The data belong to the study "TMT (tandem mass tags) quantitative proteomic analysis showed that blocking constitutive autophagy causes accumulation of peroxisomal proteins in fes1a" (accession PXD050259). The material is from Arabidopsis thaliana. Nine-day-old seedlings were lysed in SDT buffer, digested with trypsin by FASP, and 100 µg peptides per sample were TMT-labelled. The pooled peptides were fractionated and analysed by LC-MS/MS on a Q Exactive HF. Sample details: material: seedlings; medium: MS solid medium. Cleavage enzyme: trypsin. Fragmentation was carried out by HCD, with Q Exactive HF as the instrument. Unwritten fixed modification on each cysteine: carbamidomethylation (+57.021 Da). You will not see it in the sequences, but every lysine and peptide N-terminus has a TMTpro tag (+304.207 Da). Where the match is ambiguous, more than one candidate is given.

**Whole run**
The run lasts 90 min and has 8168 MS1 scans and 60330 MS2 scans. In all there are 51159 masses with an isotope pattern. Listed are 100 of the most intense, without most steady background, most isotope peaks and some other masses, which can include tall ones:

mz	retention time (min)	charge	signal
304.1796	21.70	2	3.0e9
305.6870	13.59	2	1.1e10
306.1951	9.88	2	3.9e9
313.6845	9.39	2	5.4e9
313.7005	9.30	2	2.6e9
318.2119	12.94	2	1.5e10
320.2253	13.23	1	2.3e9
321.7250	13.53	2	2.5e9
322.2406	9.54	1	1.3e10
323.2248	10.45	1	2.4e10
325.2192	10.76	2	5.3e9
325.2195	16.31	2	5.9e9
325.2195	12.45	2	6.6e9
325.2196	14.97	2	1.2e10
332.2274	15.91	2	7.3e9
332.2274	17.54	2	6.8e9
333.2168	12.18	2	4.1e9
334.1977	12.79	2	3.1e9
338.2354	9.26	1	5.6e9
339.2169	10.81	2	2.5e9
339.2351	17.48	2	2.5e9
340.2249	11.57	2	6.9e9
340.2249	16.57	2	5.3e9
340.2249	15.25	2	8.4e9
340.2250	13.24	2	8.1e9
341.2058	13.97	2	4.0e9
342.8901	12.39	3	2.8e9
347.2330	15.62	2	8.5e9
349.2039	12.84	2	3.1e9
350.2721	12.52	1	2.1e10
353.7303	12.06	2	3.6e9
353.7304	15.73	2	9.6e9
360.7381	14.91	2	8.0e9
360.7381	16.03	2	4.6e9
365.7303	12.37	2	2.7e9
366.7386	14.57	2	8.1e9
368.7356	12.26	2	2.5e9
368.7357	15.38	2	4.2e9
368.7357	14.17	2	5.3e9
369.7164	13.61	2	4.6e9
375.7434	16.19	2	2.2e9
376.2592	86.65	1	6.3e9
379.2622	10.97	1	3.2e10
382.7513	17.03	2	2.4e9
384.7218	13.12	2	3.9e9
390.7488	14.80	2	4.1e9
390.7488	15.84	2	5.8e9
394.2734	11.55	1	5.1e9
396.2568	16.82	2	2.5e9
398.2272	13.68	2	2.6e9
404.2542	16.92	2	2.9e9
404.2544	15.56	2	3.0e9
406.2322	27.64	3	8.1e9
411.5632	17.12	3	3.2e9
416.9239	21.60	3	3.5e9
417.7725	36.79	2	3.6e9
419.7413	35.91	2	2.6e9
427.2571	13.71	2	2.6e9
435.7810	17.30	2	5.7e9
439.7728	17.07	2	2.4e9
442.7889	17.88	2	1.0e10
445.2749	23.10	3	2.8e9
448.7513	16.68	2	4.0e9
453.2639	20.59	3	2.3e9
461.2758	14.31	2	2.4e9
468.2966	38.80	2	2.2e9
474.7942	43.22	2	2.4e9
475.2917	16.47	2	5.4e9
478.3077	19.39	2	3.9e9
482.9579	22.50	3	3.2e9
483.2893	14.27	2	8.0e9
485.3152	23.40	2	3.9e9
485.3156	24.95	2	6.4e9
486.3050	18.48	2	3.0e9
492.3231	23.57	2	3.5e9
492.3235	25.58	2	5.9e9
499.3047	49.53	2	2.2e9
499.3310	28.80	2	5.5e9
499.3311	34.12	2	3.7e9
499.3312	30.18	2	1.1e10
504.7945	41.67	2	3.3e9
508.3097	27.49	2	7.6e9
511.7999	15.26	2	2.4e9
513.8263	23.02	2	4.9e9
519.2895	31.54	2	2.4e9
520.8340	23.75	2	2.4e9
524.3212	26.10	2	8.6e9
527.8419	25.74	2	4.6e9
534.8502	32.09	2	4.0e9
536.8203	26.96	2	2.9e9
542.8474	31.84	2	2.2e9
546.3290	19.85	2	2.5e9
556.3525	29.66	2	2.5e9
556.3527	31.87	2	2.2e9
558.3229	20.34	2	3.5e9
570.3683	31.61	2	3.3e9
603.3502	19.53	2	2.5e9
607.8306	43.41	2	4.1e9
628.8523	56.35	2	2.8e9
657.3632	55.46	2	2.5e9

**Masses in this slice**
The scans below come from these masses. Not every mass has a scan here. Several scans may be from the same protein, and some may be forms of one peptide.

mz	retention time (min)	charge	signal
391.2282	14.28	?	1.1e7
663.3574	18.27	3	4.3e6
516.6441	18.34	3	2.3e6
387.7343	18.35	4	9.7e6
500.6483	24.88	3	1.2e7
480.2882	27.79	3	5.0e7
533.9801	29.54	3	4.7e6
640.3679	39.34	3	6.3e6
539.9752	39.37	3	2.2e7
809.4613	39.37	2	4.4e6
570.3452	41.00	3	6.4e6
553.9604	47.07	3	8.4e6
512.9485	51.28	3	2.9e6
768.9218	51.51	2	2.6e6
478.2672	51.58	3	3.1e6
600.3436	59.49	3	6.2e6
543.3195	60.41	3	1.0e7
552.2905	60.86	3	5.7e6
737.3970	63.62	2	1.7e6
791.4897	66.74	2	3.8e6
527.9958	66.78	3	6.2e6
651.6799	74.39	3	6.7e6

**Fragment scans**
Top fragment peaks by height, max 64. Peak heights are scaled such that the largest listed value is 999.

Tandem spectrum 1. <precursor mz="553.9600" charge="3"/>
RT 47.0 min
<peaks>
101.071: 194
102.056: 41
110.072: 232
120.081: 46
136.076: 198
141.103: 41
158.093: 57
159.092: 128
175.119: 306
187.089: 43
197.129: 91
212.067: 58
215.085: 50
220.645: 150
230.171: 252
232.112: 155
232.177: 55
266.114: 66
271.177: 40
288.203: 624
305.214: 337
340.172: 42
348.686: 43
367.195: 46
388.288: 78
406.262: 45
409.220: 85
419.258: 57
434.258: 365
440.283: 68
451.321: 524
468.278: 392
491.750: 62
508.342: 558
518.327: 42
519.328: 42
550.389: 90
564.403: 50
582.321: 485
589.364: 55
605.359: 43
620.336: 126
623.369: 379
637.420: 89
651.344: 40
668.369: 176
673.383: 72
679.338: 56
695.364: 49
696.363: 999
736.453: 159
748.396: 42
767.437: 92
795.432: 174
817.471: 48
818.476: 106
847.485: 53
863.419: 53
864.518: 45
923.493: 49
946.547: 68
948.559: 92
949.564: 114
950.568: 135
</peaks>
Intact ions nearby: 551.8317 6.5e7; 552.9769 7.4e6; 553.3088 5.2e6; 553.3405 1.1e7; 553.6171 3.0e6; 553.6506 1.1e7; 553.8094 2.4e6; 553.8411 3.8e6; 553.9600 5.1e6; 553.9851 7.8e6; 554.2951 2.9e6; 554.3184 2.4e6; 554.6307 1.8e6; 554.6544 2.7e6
Peak annotations:
mz,ion
451.321,y(1)
550.389,y(2)
637.420,y(3)
434.258,b(1)
620.336,b(2)
748.396,b(3)
863.419,b(4)
406.262,a(1)
101.071,Imm-Q
102.056,Imm-E
159.092,Imm-W
305.214,tag ion
Rank 1: EWQDCSVK
Confidence: highly likely, 95%
Likely interfering peptide: YNNVQLDGK/3 at m/z 553.65, with y(2) 508.342, b(2) 582.321, y(3) 623.369, b(3) 696.363, y(4) 736.453, b(4) 795.432, b(5) 923.493

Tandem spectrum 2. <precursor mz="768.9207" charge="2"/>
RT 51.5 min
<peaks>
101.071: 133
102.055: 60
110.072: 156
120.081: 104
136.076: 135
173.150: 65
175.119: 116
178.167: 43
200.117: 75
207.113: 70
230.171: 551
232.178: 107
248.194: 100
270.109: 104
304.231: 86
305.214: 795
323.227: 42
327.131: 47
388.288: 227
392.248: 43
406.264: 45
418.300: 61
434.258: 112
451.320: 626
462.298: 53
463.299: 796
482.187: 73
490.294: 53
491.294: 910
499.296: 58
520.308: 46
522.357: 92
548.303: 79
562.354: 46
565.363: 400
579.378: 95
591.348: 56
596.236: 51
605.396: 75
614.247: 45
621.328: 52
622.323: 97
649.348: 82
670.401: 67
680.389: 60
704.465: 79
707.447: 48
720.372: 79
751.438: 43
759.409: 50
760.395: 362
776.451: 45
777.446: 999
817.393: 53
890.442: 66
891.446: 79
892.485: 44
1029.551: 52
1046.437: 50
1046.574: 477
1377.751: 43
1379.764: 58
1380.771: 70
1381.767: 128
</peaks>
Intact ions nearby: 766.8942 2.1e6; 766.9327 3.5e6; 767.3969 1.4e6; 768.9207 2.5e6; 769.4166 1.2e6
Peak annotations:
mz,ion
451.320,y(1)
565.363,y(2)
680.389,y(3)
777.446,y(4)
491.294,b(1)
760.395,b(4)
463.299,a(1)
270.109,internal PGD
327.131,internal PDN
482.187,internal PGDPD
596.236,internal PGDPDN
305.214,tag ion
Rank 1: WPGDPDNK
Confidence: highly likely, 90%

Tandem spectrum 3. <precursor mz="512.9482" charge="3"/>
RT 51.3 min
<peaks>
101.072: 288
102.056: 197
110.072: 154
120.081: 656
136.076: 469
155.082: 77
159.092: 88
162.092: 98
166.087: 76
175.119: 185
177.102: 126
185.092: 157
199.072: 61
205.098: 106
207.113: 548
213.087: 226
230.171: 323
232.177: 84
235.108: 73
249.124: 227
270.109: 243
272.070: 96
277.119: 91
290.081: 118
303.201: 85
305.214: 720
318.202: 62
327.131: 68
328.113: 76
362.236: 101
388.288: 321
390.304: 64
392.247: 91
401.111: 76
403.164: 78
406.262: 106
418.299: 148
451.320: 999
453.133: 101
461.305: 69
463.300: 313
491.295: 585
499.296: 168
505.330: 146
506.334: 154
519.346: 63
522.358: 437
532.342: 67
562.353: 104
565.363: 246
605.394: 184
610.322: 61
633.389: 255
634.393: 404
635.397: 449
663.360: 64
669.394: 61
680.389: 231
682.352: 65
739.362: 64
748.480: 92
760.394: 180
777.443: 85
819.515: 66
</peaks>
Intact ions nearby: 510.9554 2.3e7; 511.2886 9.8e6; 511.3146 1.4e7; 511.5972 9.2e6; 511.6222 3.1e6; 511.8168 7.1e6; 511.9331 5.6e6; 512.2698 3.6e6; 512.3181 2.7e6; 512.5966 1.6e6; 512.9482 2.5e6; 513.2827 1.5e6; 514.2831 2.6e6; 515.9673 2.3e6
Same neutral mass as scan 2, in a different charge state and at about the same time. Shared peaks include that scan's b(1), b(4), y(1), y(2), y(3) and y(4).
Peak annotations:
mz,ion
451.320,y(1)
565.363,y(2)
680.389,y(3)
777.443,y(4)
491.295,b(1)
760.394,b(4)
663.360,y(3)-NH3
463.300,a(1)
270.109,internal PGD
327.131,internal PDN
328.113,internal DPD
159.092,Imm-W
305.214,tag ion
Rank 1: WPGDPDNK
Confidence: highly likely, 85%
Other possibilities: anything else [less likely, 15%]

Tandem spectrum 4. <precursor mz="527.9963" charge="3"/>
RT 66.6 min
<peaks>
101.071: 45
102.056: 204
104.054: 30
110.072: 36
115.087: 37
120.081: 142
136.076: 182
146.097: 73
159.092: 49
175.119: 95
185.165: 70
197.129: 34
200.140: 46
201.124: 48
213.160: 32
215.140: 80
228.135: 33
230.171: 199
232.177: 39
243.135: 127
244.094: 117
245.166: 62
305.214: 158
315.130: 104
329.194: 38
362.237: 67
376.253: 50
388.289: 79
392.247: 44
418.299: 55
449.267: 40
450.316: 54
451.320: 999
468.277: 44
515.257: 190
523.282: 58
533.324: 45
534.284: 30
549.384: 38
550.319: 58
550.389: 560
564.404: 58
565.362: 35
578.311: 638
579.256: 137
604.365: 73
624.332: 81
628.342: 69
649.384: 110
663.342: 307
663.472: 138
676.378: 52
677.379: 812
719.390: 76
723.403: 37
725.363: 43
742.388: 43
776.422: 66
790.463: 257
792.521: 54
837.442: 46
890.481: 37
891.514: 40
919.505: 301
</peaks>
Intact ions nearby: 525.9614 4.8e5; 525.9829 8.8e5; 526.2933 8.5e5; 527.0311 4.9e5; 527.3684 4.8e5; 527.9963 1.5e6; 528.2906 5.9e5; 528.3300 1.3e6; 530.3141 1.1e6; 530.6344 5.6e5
Peak annotations:
mz,ion
451.320,y(1)
550.389,y(2)
663.472,y(3)
792.521,y(4)
392.247,b(1)
449.267,b(2)
578.311,b(3)
677.379,b(4)
790.463,b(5)
919.505,b(6)
550.319,a(3)
649.384,a(4)
891.514,a(6)
185.165,internal VL-CO
213.160,internal VL
215.140,internal LE-CO
243.135,internal LE
102.056,Imm-E
305.214,tag ion
Rank 1: SGEVLEIVK
Confidence: almost certain, 99%

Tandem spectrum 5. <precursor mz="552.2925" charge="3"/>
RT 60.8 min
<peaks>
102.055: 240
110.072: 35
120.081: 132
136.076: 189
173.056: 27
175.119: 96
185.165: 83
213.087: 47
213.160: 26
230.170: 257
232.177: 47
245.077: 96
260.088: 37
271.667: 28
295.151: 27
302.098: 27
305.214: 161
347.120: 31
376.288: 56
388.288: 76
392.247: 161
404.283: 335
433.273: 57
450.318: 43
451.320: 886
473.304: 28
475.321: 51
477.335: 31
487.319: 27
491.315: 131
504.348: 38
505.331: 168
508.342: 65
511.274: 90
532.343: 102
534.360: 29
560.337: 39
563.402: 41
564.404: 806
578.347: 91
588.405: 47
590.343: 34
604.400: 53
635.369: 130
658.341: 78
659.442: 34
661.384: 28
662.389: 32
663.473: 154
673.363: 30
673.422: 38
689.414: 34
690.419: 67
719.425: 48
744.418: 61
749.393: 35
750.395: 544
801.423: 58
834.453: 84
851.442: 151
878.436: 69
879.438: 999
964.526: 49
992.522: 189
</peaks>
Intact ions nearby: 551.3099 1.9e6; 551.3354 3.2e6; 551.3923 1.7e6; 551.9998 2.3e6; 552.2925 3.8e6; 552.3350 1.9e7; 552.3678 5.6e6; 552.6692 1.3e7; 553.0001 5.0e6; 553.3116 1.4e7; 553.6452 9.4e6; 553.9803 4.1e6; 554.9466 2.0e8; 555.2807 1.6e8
Peak annotations:
mz,ion
175.119,y(1)
511.274,y(4)
658.341,y(5)
392.247,b(1)
505.331,b(2)
604.400,b(3)
719.425,b(4)
834.453,b(5)
295.151,y(2)-NH3
487.319,b(2)-H2O
477.335,a(2)
110.072,Imm-H
120.081,Imm-F
136.076,Imm-Y
305.214,tag ion
Rank 1: SIVDDYFAQHR
Confidence: highly likely, 90%
Likely interfering peptide: VSSGDELVLK/3 at m/z 552.33, with y(1) 451.320, b(2) 491.315, y(2) 564.404, b(3) 578.347, b(4) 635.369, y(3) 663.473, b(5) 750.395, b(6) 879.438, b(7) 992.522

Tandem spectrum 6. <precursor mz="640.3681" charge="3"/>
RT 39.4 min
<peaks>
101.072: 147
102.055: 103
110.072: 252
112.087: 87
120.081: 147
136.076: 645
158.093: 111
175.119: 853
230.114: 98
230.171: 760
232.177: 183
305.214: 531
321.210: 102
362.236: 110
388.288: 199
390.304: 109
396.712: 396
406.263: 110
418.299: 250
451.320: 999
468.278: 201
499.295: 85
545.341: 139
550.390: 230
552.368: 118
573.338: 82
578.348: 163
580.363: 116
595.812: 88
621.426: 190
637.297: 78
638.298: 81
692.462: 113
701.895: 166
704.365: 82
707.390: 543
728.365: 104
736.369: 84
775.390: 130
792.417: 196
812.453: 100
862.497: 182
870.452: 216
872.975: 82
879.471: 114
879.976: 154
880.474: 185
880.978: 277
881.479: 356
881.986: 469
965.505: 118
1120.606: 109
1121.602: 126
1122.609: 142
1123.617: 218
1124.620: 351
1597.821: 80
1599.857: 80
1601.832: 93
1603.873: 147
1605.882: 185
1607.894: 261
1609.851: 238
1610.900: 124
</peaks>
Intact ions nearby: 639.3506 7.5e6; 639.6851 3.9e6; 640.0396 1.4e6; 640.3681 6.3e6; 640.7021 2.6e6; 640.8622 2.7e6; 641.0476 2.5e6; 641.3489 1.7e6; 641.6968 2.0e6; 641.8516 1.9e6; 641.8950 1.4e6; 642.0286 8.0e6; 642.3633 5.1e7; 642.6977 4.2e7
Peak annotations:
mz,ion
175.119,y(1)
573.338,y(5)
965.505,y(8)
701.895,b(7)^2
158.093,y(1)-NH3
499.295,y(4)-NH3
101.072,Imm-Q
102.055,Imm-E
112.087,Imm-R-NH3
136.076,Imm-Y
305.214,tag ion
Rank 1: SKEYTQGLVER as its M+1 isotope
Confidence: more likely than not, 65%
Other possibilities: anything else [less likely, 35%]

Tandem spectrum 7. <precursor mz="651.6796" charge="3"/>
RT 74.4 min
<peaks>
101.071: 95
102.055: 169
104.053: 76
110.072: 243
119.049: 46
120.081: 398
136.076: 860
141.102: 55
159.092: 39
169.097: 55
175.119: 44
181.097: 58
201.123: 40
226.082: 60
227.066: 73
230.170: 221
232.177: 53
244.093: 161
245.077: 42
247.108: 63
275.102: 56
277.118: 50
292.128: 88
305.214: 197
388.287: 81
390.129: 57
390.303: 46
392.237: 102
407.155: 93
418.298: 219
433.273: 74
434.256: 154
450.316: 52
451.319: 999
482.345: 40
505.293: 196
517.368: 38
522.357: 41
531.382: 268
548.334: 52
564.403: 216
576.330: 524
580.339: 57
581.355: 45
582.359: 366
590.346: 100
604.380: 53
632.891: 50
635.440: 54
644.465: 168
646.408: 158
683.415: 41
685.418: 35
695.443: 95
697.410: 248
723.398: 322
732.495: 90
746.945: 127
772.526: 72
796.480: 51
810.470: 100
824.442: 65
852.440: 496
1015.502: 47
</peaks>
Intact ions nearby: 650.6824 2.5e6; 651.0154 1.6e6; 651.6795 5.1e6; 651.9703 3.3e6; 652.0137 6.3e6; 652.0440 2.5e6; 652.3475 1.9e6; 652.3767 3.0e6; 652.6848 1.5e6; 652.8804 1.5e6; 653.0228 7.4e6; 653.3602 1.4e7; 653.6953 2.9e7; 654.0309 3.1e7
Peak annotations:
mz,ion
451.319,y(1)
582.359,y(2)
695.443,y(3)
810.470,y(4)
434.256,b(1)
505.293,b(2)
576.330,b(3)
723.398,b(4)
852.440,b(5)
1015.502,b(6)
548.334,a(3)
824.442,a(5)
244.093,internal QD
277.118,internal FE
292.128,internal YQ
407.155,internal YQD
101.071,Imm-Q
102.055,Imm-E
104.053,Imm-M
120.081,Imm-F
136.076,Imm-Y
305.214,tag ion
Rank 1: EAAFEYQDLMK
Confidence: almost certain, 99%

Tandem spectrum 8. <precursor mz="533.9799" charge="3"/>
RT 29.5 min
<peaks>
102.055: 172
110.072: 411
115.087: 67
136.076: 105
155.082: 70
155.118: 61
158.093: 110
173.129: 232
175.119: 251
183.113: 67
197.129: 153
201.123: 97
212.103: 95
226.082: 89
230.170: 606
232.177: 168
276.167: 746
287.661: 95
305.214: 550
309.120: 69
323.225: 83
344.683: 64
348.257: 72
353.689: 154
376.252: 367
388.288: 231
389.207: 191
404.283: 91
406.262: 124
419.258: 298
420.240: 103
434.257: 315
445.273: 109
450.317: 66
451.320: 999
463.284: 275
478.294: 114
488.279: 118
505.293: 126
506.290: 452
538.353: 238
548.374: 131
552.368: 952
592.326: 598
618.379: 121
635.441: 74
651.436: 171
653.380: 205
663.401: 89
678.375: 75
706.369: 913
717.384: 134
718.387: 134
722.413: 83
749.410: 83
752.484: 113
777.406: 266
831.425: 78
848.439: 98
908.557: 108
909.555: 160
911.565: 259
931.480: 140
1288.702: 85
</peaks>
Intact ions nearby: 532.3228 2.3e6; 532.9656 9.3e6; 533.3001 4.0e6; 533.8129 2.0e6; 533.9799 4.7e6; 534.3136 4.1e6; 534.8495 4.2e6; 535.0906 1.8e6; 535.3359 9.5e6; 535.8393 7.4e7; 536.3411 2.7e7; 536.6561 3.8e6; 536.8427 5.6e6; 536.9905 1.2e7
Peak annotations:
mz,ion
451.320,y(1)
552.368,y(2)
651.436,y(3)
752.484,y(4)
376.252,b(1)
463.284,b(2)
592.326,b(3)
706.369,b(4)
777.406,b(5)
848.439,b(6)
445.273,b(2)-H2O
931.480,b(7)-H2O
348.257,a(1)
678.375,a(4)
749.410,a(5)
102.055,Imm-E
305.214,tag ion
Rank 1: ASENAATVTK
Confidence: almost certain, 99%

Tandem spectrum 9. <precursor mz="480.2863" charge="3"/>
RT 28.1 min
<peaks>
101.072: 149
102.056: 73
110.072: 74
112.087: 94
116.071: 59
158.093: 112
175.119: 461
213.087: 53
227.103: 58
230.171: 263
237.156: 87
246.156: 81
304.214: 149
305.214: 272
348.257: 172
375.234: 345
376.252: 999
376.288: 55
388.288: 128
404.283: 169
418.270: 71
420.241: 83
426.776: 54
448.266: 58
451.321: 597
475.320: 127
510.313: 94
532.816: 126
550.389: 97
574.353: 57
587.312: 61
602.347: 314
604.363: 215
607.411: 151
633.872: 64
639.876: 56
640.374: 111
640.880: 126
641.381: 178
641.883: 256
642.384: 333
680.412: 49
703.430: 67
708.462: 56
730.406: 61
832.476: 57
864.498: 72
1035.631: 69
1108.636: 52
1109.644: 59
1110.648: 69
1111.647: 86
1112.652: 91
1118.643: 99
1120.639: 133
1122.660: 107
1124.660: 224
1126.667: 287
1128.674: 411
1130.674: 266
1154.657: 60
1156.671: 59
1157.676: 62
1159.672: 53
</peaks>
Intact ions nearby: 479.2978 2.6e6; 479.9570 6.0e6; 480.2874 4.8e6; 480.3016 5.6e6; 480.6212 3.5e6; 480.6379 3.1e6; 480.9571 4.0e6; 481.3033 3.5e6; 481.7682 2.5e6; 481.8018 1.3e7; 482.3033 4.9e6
Peak annotations:
mz,ion
175.119,y(1)
375.234,y(3)
587.312,y(5)
510.313,y(6)^2
420.241,b(1)
426.776,b(2)^2
532.816,b(4)^2
158.093,y(1)-NH3
112.087,Imm-R-NH3
305.214,tag ion
Rank 1: DKPDLSR
Confidence: highly likely, 90%
Likely interfering peptide: APEQTGVK/3 at m/z 479.96, with y(1) 451.321, y(2) 550.389, b(3) 602.347, y(3) 607.411, y(4) 708.462, b(4) 730.406

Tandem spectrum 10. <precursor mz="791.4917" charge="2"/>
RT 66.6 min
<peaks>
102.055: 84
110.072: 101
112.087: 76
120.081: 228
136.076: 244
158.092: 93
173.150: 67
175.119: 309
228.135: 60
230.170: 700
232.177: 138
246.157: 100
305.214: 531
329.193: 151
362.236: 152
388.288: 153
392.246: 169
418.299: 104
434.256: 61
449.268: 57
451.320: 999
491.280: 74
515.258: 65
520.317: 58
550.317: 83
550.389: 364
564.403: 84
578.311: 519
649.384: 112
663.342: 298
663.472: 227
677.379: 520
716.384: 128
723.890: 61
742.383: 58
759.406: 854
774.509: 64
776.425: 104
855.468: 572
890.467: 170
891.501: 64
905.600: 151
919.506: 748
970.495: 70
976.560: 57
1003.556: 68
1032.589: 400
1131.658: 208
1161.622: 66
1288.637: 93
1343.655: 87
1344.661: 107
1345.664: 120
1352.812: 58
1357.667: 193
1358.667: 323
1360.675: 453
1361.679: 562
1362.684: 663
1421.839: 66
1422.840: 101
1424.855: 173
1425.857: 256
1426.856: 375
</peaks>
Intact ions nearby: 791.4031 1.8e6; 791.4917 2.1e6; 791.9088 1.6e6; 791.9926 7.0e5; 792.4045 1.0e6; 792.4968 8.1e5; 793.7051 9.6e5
Same neutral mass as scan 4, at another charge and at about the same time. The peaks in common include scan 4's b(1), b(2), b(3), b(4), b(6), y(1), y(2) and y(3).
Peak annotations:
mz,ion
451.320,y(1)
550.389,y(2)
663.472,y(3)
905.600,y(5)
392.246,b(1)
449.268,b(2)
578.311,b(3)
677.379,b(4)
919.506,b(6)
1032.589,b(7)
1131.658,b(8)
774.509,y(4)-H2O
550.317,a(3)
649.384,a(4)
102.055,Imm-E
305.214,tag ion
Rank 1: SGEVLEIVK
Confidence: almost certain, 99%

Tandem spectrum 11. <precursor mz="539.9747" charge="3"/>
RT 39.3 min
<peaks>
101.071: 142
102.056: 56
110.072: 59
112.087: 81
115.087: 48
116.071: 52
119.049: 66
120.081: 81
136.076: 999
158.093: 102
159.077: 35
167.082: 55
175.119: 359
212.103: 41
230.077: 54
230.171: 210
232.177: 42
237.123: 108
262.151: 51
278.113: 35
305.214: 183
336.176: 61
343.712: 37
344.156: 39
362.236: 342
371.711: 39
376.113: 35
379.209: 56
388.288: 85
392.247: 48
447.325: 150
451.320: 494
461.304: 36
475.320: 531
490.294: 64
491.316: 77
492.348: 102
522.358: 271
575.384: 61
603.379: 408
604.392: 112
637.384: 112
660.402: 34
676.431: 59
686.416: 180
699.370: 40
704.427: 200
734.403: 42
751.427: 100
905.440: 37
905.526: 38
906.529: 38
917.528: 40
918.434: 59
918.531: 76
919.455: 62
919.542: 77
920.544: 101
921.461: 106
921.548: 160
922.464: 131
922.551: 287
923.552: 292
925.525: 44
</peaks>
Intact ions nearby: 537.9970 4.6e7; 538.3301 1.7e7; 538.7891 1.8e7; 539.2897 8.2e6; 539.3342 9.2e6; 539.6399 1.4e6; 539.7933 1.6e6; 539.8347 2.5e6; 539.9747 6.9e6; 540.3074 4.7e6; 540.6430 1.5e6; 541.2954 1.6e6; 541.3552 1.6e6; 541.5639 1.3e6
Peak annotations:
mz,ion
451.320,y(1)
522.358,y(2)
637.384,y(3)
751.427,y(4)
362.236,b(1)
475.320,b(2)
603.379,b(3)
704.427,b(4)
734.403,y(4)-NH3
686.416,b(4)-H2O
447.325,a(2)
575.384,a(3)
676.431,a(4)
230.077,internal ND
278.113,internal YN
101.071,Imm-Q
136.076,Imm-Y
305.214,tag ion
Rank 1: GIQTYNDAK
Confidence: almost certain, 99%

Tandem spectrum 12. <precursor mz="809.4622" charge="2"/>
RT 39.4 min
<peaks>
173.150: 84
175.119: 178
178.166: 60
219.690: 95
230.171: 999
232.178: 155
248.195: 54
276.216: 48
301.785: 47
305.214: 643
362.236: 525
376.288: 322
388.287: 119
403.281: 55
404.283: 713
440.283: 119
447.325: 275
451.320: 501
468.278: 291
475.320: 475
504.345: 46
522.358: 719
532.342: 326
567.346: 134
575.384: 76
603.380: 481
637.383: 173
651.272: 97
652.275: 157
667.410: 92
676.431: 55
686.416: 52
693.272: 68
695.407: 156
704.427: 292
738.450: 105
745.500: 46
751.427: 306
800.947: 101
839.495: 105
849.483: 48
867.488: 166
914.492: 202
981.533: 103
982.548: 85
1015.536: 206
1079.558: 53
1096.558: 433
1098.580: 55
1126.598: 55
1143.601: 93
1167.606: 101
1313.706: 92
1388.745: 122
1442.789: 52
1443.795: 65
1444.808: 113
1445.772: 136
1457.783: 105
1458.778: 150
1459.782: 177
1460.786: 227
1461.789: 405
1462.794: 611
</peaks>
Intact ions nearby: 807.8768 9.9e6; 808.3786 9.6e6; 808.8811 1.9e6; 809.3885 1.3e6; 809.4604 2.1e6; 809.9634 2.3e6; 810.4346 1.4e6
Same neutral mass as scan 11, at another charge and at about the same time. Shared peaks include scan 11's b(1), b(2), b(3), b(4), y(1), y(2), y(3) and y(4).
Peak annotations:
mz,ion
451.320,y(1)
522.358,y(2)
637.383,y(3)
751.427,y(4)
914.492,y(5)
1015.536,y(6)
1143.601,y(7)
362.236,b(1)
475.320,b(2)
603.380,b(3)
704.427,b(4)
867.488,b(5)
981.533,b(6)
1096.558,b(7)
1167.606,b(8)
504.345,y(2)-H2O
686.416,b(4)-H2O
849.483,b(5)-H2O
447.325,a(2)
575.384,a(3)
676.431,a(4)
839.495,a(5)
800.947,parent-NH3^2
305.214,tag ion
Rank 1: GIQTYNDAK
Confidence: almost certain, 99%

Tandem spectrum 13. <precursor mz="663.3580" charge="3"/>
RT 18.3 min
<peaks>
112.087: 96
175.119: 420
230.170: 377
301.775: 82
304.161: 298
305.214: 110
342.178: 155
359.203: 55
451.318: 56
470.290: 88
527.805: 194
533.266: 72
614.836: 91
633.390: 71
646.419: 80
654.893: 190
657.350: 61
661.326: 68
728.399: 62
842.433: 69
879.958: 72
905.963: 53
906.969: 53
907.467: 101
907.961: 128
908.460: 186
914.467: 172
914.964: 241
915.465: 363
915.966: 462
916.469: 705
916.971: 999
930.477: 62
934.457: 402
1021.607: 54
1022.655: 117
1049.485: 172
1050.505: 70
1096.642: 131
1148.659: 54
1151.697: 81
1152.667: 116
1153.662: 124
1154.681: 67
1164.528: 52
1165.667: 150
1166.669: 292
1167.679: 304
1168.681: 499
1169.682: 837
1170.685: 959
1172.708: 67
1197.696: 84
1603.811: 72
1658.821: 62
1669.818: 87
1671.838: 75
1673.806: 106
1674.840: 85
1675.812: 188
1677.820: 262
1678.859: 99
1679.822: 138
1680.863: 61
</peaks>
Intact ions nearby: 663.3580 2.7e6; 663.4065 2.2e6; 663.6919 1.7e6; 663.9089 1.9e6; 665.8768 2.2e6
Peak annotations:
mz,ion
175.119,y(1)
359.203,y(3)
533.266,y(5)
661.326,y(6)
934.457,y(9)
1049.485,y(10)
470.290,b(3)^2
527.805,b(4)^2
614.836,b(6)^2
728.399,b(8)^2
907.467,b(12)^2
342.178,y(3)-NH3
657.350,parent-H2O^3
112.087,Imm-R-NH3
305.214,tag ion
907.961,b(12)^2 13C
908.460,b(12)^2 13C2
Rank 1: SKDDSSVQSSPSR
Confidence: almost certain, 99%

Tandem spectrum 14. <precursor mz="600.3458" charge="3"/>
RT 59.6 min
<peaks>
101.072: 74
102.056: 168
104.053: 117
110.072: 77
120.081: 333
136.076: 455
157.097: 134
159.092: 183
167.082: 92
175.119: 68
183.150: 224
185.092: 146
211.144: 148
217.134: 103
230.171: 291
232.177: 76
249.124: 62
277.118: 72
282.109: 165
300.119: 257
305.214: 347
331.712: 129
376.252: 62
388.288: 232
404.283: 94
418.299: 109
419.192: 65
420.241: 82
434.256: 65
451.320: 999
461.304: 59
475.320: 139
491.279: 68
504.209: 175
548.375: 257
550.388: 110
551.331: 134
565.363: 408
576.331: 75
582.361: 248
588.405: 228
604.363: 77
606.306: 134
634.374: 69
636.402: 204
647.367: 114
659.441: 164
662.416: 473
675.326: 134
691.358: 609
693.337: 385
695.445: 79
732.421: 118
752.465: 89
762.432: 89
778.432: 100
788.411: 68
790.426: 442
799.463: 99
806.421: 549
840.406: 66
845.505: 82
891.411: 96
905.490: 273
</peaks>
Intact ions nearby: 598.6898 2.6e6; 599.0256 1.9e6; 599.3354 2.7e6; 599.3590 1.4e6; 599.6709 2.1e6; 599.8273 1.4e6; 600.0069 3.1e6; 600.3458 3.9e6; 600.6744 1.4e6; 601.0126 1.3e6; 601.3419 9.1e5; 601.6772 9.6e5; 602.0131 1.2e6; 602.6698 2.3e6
Peak annotations:
mz,ion
451.320,y(1)
565.363,y(2)
636.402,y(3)
799.463,y(4)
404.283,b(1)
461.304,b(2)
576.331,b(3)
691.358,b(4)
790.426,b(5)
762.432,a(5)
136.076,Imm-Y
305.214,tag ion
Rank 1: VGDDVPLYANK
Confidence: almost certain, 99%

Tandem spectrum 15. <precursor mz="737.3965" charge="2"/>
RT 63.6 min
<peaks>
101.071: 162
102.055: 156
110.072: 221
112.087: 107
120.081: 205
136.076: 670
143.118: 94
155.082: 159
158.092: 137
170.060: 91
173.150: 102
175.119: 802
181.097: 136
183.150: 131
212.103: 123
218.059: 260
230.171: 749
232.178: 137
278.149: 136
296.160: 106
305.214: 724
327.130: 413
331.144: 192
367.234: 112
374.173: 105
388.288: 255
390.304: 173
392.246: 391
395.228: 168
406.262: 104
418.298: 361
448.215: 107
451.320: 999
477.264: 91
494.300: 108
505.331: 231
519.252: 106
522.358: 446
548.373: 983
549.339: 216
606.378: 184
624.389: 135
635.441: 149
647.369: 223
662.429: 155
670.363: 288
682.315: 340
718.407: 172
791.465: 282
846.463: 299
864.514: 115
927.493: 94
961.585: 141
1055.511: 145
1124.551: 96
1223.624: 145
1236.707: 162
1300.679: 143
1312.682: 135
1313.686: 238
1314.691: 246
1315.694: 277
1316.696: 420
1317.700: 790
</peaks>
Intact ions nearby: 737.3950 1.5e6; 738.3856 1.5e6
Peak annotations:
mz,ion
175.119,y(1)
448.215,y(4)
519.252,y(5)
682.315,y(6)
418.298,b(1)
549.339,b(2)
662.429,b(3)
791.465,b(4)
158.092,y(1)-NH3
390.304,a(1)
374.173,internal MLE
102.055,Imm-E
112.087,Imm-R-NH3
136.076,Imm-Y
305.214,tag ion
Rank 1: LMLEYAGSER as its M+1 isotope
Confidence: almost certain, 99%

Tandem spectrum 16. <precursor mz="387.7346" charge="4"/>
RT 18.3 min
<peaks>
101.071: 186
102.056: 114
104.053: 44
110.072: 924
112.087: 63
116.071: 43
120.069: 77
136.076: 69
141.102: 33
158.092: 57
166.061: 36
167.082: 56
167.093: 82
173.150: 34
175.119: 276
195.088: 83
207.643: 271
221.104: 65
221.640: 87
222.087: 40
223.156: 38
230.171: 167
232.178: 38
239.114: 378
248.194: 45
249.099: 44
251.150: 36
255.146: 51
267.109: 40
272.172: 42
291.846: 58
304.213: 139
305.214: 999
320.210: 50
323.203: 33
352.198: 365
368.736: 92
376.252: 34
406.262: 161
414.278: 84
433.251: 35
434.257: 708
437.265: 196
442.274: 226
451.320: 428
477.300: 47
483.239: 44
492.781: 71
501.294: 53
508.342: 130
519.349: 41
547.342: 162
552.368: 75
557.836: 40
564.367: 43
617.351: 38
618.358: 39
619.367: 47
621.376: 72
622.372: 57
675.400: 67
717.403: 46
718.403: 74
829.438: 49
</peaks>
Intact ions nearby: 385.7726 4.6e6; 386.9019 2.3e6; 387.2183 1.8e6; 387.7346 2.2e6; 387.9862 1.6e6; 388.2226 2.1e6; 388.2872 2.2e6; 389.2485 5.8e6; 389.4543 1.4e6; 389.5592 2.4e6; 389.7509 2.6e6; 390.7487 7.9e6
Peak annotations:
mz,ion
175.119,y(1)
304.213,y(2)^2
368.736,y(3)^2
437.265,y(4)^2
291.846,y(4)^3
501.294,y(5)^2
251.150,y(5)^4
557.836,y(6)^2
434.257,b(1)
547.342,b(2)
675.400,b(3)
158.092,y(1)-NH3
492.781,y(5)-NH3^2
406.262,a(1)
519.349,a(2)
101.071,Imm-Q
102.056,Imm-E
110.072,Imm-H
112.087,Imm-R-NH3
305.214,tag ion
Rank 1: ELQHEKR
Confidence: almost certain, 99%

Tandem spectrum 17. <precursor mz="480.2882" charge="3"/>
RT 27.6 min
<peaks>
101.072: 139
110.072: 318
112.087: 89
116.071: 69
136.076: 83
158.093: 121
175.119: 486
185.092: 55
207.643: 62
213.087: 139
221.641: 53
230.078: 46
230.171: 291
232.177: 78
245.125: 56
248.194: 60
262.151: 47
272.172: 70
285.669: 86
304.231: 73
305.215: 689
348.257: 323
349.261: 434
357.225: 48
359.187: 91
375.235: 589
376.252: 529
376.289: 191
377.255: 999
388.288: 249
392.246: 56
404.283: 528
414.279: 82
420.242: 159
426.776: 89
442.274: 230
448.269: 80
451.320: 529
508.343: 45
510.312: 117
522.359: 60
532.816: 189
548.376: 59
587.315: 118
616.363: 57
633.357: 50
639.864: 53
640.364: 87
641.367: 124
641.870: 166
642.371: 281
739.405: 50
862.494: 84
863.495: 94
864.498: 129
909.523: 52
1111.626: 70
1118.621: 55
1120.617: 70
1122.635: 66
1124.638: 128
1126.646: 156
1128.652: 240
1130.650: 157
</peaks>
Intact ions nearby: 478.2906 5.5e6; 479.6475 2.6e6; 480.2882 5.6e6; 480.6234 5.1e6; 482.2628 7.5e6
The same precursor as scan 9. Shared peaks include that scan's b(1), b(2)^2, b(4)^2, y(1), y(3), y(5) and y(6)^2.
Peak annotations:
mz,ion
175.119,y(1)
262.151,y(2)
375.235,y(3)
587.315,y(5)
510.312,y(6)^2
420.242,b(1)
426.776,b(2)^2
532.816,b(4)^2
158.093,y(1)-NH3
245.125,y(2)-NH3
357.225,y(3)-H2O
392.246,a(1)
112.087,Imm-R-NH3
305.215,tag ion
Rank 1: DKPDLSR
Confidence: almost certain, 99%

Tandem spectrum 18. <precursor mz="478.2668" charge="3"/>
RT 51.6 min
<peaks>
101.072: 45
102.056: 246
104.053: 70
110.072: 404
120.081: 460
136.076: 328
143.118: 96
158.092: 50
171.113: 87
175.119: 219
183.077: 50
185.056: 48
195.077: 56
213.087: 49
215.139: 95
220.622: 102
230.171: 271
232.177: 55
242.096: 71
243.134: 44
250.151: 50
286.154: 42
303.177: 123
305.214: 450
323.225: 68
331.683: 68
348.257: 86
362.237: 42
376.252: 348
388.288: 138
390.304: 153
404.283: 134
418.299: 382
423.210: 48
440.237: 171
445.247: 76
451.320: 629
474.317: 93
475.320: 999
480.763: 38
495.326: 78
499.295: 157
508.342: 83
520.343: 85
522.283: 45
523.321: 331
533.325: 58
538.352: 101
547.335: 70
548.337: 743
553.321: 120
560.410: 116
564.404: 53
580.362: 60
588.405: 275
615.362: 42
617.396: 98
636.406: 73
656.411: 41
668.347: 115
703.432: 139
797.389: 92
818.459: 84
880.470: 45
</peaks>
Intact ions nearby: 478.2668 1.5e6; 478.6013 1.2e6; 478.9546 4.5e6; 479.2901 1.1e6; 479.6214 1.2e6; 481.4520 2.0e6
Peak annotations:
mz,ion
175.119,y(1)
303.177,y(2)
440.237,y(3)
220.622,y(3)^2
553.321,y(4)
668.347,y(5)
797.389,y(6)
376.252,b(1)
523.321,b(2)
636.406,b(3)
880.470,b(5)
158.092,y(1)-NH3
286.154,y(2)-NH3
423.210,y(3)-NH3
348.257,a(1)
495.326,a(2)
101.072,Imm-Q
102.056,Imm-E
110.072,Imm-H
120.081,Imm-F
305.214,tag ion
Rank 1: AFLEDIHQR
Confidence: almost certain, 99%

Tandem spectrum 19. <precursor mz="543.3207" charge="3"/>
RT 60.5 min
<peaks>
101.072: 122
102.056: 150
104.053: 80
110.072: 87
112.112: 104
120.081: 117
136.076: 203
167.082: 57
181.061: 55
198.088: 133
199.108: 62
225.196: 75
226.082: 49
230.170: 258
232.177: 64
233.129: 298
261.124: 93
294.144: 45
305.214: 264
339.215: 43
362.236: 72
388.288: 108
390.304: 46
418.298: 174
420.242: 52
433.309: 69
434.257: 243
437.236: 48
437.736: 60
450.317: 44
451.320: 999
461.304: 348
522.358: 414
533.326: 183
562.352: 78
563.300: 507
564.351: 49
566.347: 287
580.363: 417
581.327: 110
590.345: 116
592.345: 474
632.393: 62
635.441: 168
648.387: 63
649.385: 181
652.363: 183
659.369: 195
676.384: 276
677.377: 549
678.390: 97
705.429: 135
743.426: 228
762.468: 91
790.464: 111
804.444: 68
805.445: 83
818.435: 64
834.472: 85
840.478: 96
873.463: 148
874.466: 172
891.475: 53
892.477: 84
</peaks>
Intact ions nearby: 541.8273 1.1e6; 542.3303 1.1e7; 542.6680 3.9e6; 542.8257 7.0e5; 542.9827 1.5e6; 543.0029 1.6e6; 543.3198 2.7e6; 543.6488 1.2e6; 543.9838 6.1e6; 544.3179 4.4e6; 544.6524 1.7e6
Peak annotations:
mz,ion
451.320,y(1)
566.347,y(2)
362.236,b(1)
461.304,b(2)
592.345,b(3)
705.429,b(4)
834.472,b(5)
433.309,a(2)
564.351,a(3)
102.056,Imm-E
104.053,Imm-M
305.214,tag ion
Rank 1: GVMIENIDK as its M+1 isotope
Confidence: almost certain, 99%

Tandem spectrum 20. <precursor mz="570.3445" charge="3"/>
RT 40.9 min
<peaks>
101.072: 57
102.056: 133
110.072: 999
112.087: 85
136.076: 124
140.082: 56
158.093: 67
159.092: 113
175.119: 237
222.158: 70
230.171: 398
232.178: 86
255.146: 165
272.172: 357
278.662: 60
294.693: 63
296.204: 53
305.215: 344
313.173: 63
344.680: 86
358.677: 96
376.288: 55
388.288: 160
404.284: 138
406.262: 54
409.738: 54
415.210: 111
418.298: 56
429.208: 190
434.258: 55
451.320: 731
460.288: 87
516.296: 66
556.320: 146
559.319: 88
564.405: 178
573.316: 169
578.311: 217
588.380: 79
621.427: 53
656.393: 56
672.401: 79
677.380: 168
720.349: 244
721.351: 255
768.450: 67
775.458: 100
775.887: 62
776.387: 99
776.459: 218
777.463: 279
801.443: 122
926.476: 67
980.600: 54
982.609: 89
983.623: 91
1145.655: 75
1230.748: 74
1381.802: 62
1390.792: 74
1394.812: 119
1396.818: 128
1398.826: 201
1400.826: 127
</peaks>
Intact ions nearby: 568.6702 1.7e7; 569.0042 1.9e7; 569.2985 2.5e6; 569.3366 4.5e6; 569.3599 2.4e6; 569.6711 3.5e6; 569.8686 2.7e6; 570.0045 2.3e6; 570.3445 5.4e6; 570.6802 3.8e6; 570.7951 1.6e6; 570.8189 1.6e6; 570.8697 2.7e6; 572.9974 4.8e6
Peak annotations:
mz,ion
451.320,y(1)
564.405,y(2)
404.284,b(1)
409.738,b(4)^2
516.296,b(6)^2
573.316,b(7)^2
775.458,y(4)-NH3
672.401,b(3)-NH3
801.443,b(4)-NH3
376.288,a(1)
102.056,Imm-E
112.087,Imm-R-NH3
305.215,tag ion
Rank 1: VREEVNNLK
Confidence: almost certain, 98%

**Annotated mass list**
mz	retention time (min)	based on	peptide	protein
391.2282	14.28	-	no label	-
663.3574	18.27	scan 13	SKDDSSVQSSPSR	CHUP1
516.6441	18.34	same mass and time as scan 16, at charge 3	ELQHEKR	CHUP1
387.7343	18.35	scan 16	ELQHEKR	CHUP1
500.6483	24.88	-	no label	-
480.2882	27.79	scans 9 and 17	DKPDLSR	Polyketide cyclase/dehydrase and lipid transport superfamily protein (Q94K52)
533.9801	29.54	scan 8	ASENAATVTK	CHUP1
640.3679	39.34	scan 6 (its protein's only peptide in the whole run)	SKEYTQGLVER as its M+1 isotope (uncertain)	hypothetical protein (A0A7G2F1J5), if the peptide is right (rests on one peptide)
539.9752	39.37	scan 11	GIQTYNDAK	CRT3
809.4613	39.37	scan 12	GIQTYNDAK	CRT3
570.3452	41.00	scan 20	VREEVNNLK	CHUP1
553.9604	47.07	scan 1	EWQDCSVK	Polyketide cyclase/dehydrase and lipid transport superfamily protein (Q94K52)
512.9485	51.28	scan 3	WPGDPDNK	CRT3
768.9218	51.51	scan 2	WPGDPDNK	CRT3
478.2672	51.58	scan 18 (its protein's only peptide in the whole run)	AFLEDIHQR	VAMP711 (rests on one peptide)
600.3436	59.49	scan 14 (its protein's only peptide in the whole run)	VGDDVPLYANK	TMN4 (rests on one peptide)
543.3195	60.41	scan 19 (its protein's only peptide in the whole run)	GVMIENIDK as its M+1 isotope	VAMP711 (rests on one peptide)
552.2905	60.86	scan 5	SIVDDYFAQHR	CRT3
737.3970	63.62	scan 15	LMLEYAGSER as its M+1 isotope	CHUP1
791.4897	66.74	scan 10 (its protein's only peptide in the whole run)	SGEVLEIVK	hypothetical protein (A0A7G2F1J5) (rests on one peptide)
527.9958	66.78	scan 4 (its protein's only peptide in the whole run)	SGEVLEIVK	hypothetical protein (A0A7G2F1J5) (rests on one peptide)
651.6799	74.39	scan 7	EAAFEYQDLMK	CHUP1

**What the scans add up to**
- Scans 1, 9 and 17: 2 peptides of Polyketide cyclase/dehydrase and lipid transport superfamily protein (At1g02475, Q94K52). These scans cover residues 75-82 and 117-123 of its 219 residues.
- Scans 2, 3, 5, 11 and 12: 3 peptides of Calreticulin-3 (CRT3, O04153). These scans cover residues 66-82 and 351-361 of its 424 residues.
- Scans 7, 8, 13, 15, 16 and 20: 6 peptides of Protein CHUP1, chloroplastic (CHUP1, Q9LI74). These scans cover residues 282-288, 316-324, 392-401, 454-466, 629-638 and 838-848 of its 1004 residues.
- Scans 18 and 19: 2 peptides of Vesicle-associated membrane protein 711 (VAMP711, O49377). These scans cover residues 78-86 and 139-147 of its 219 residues.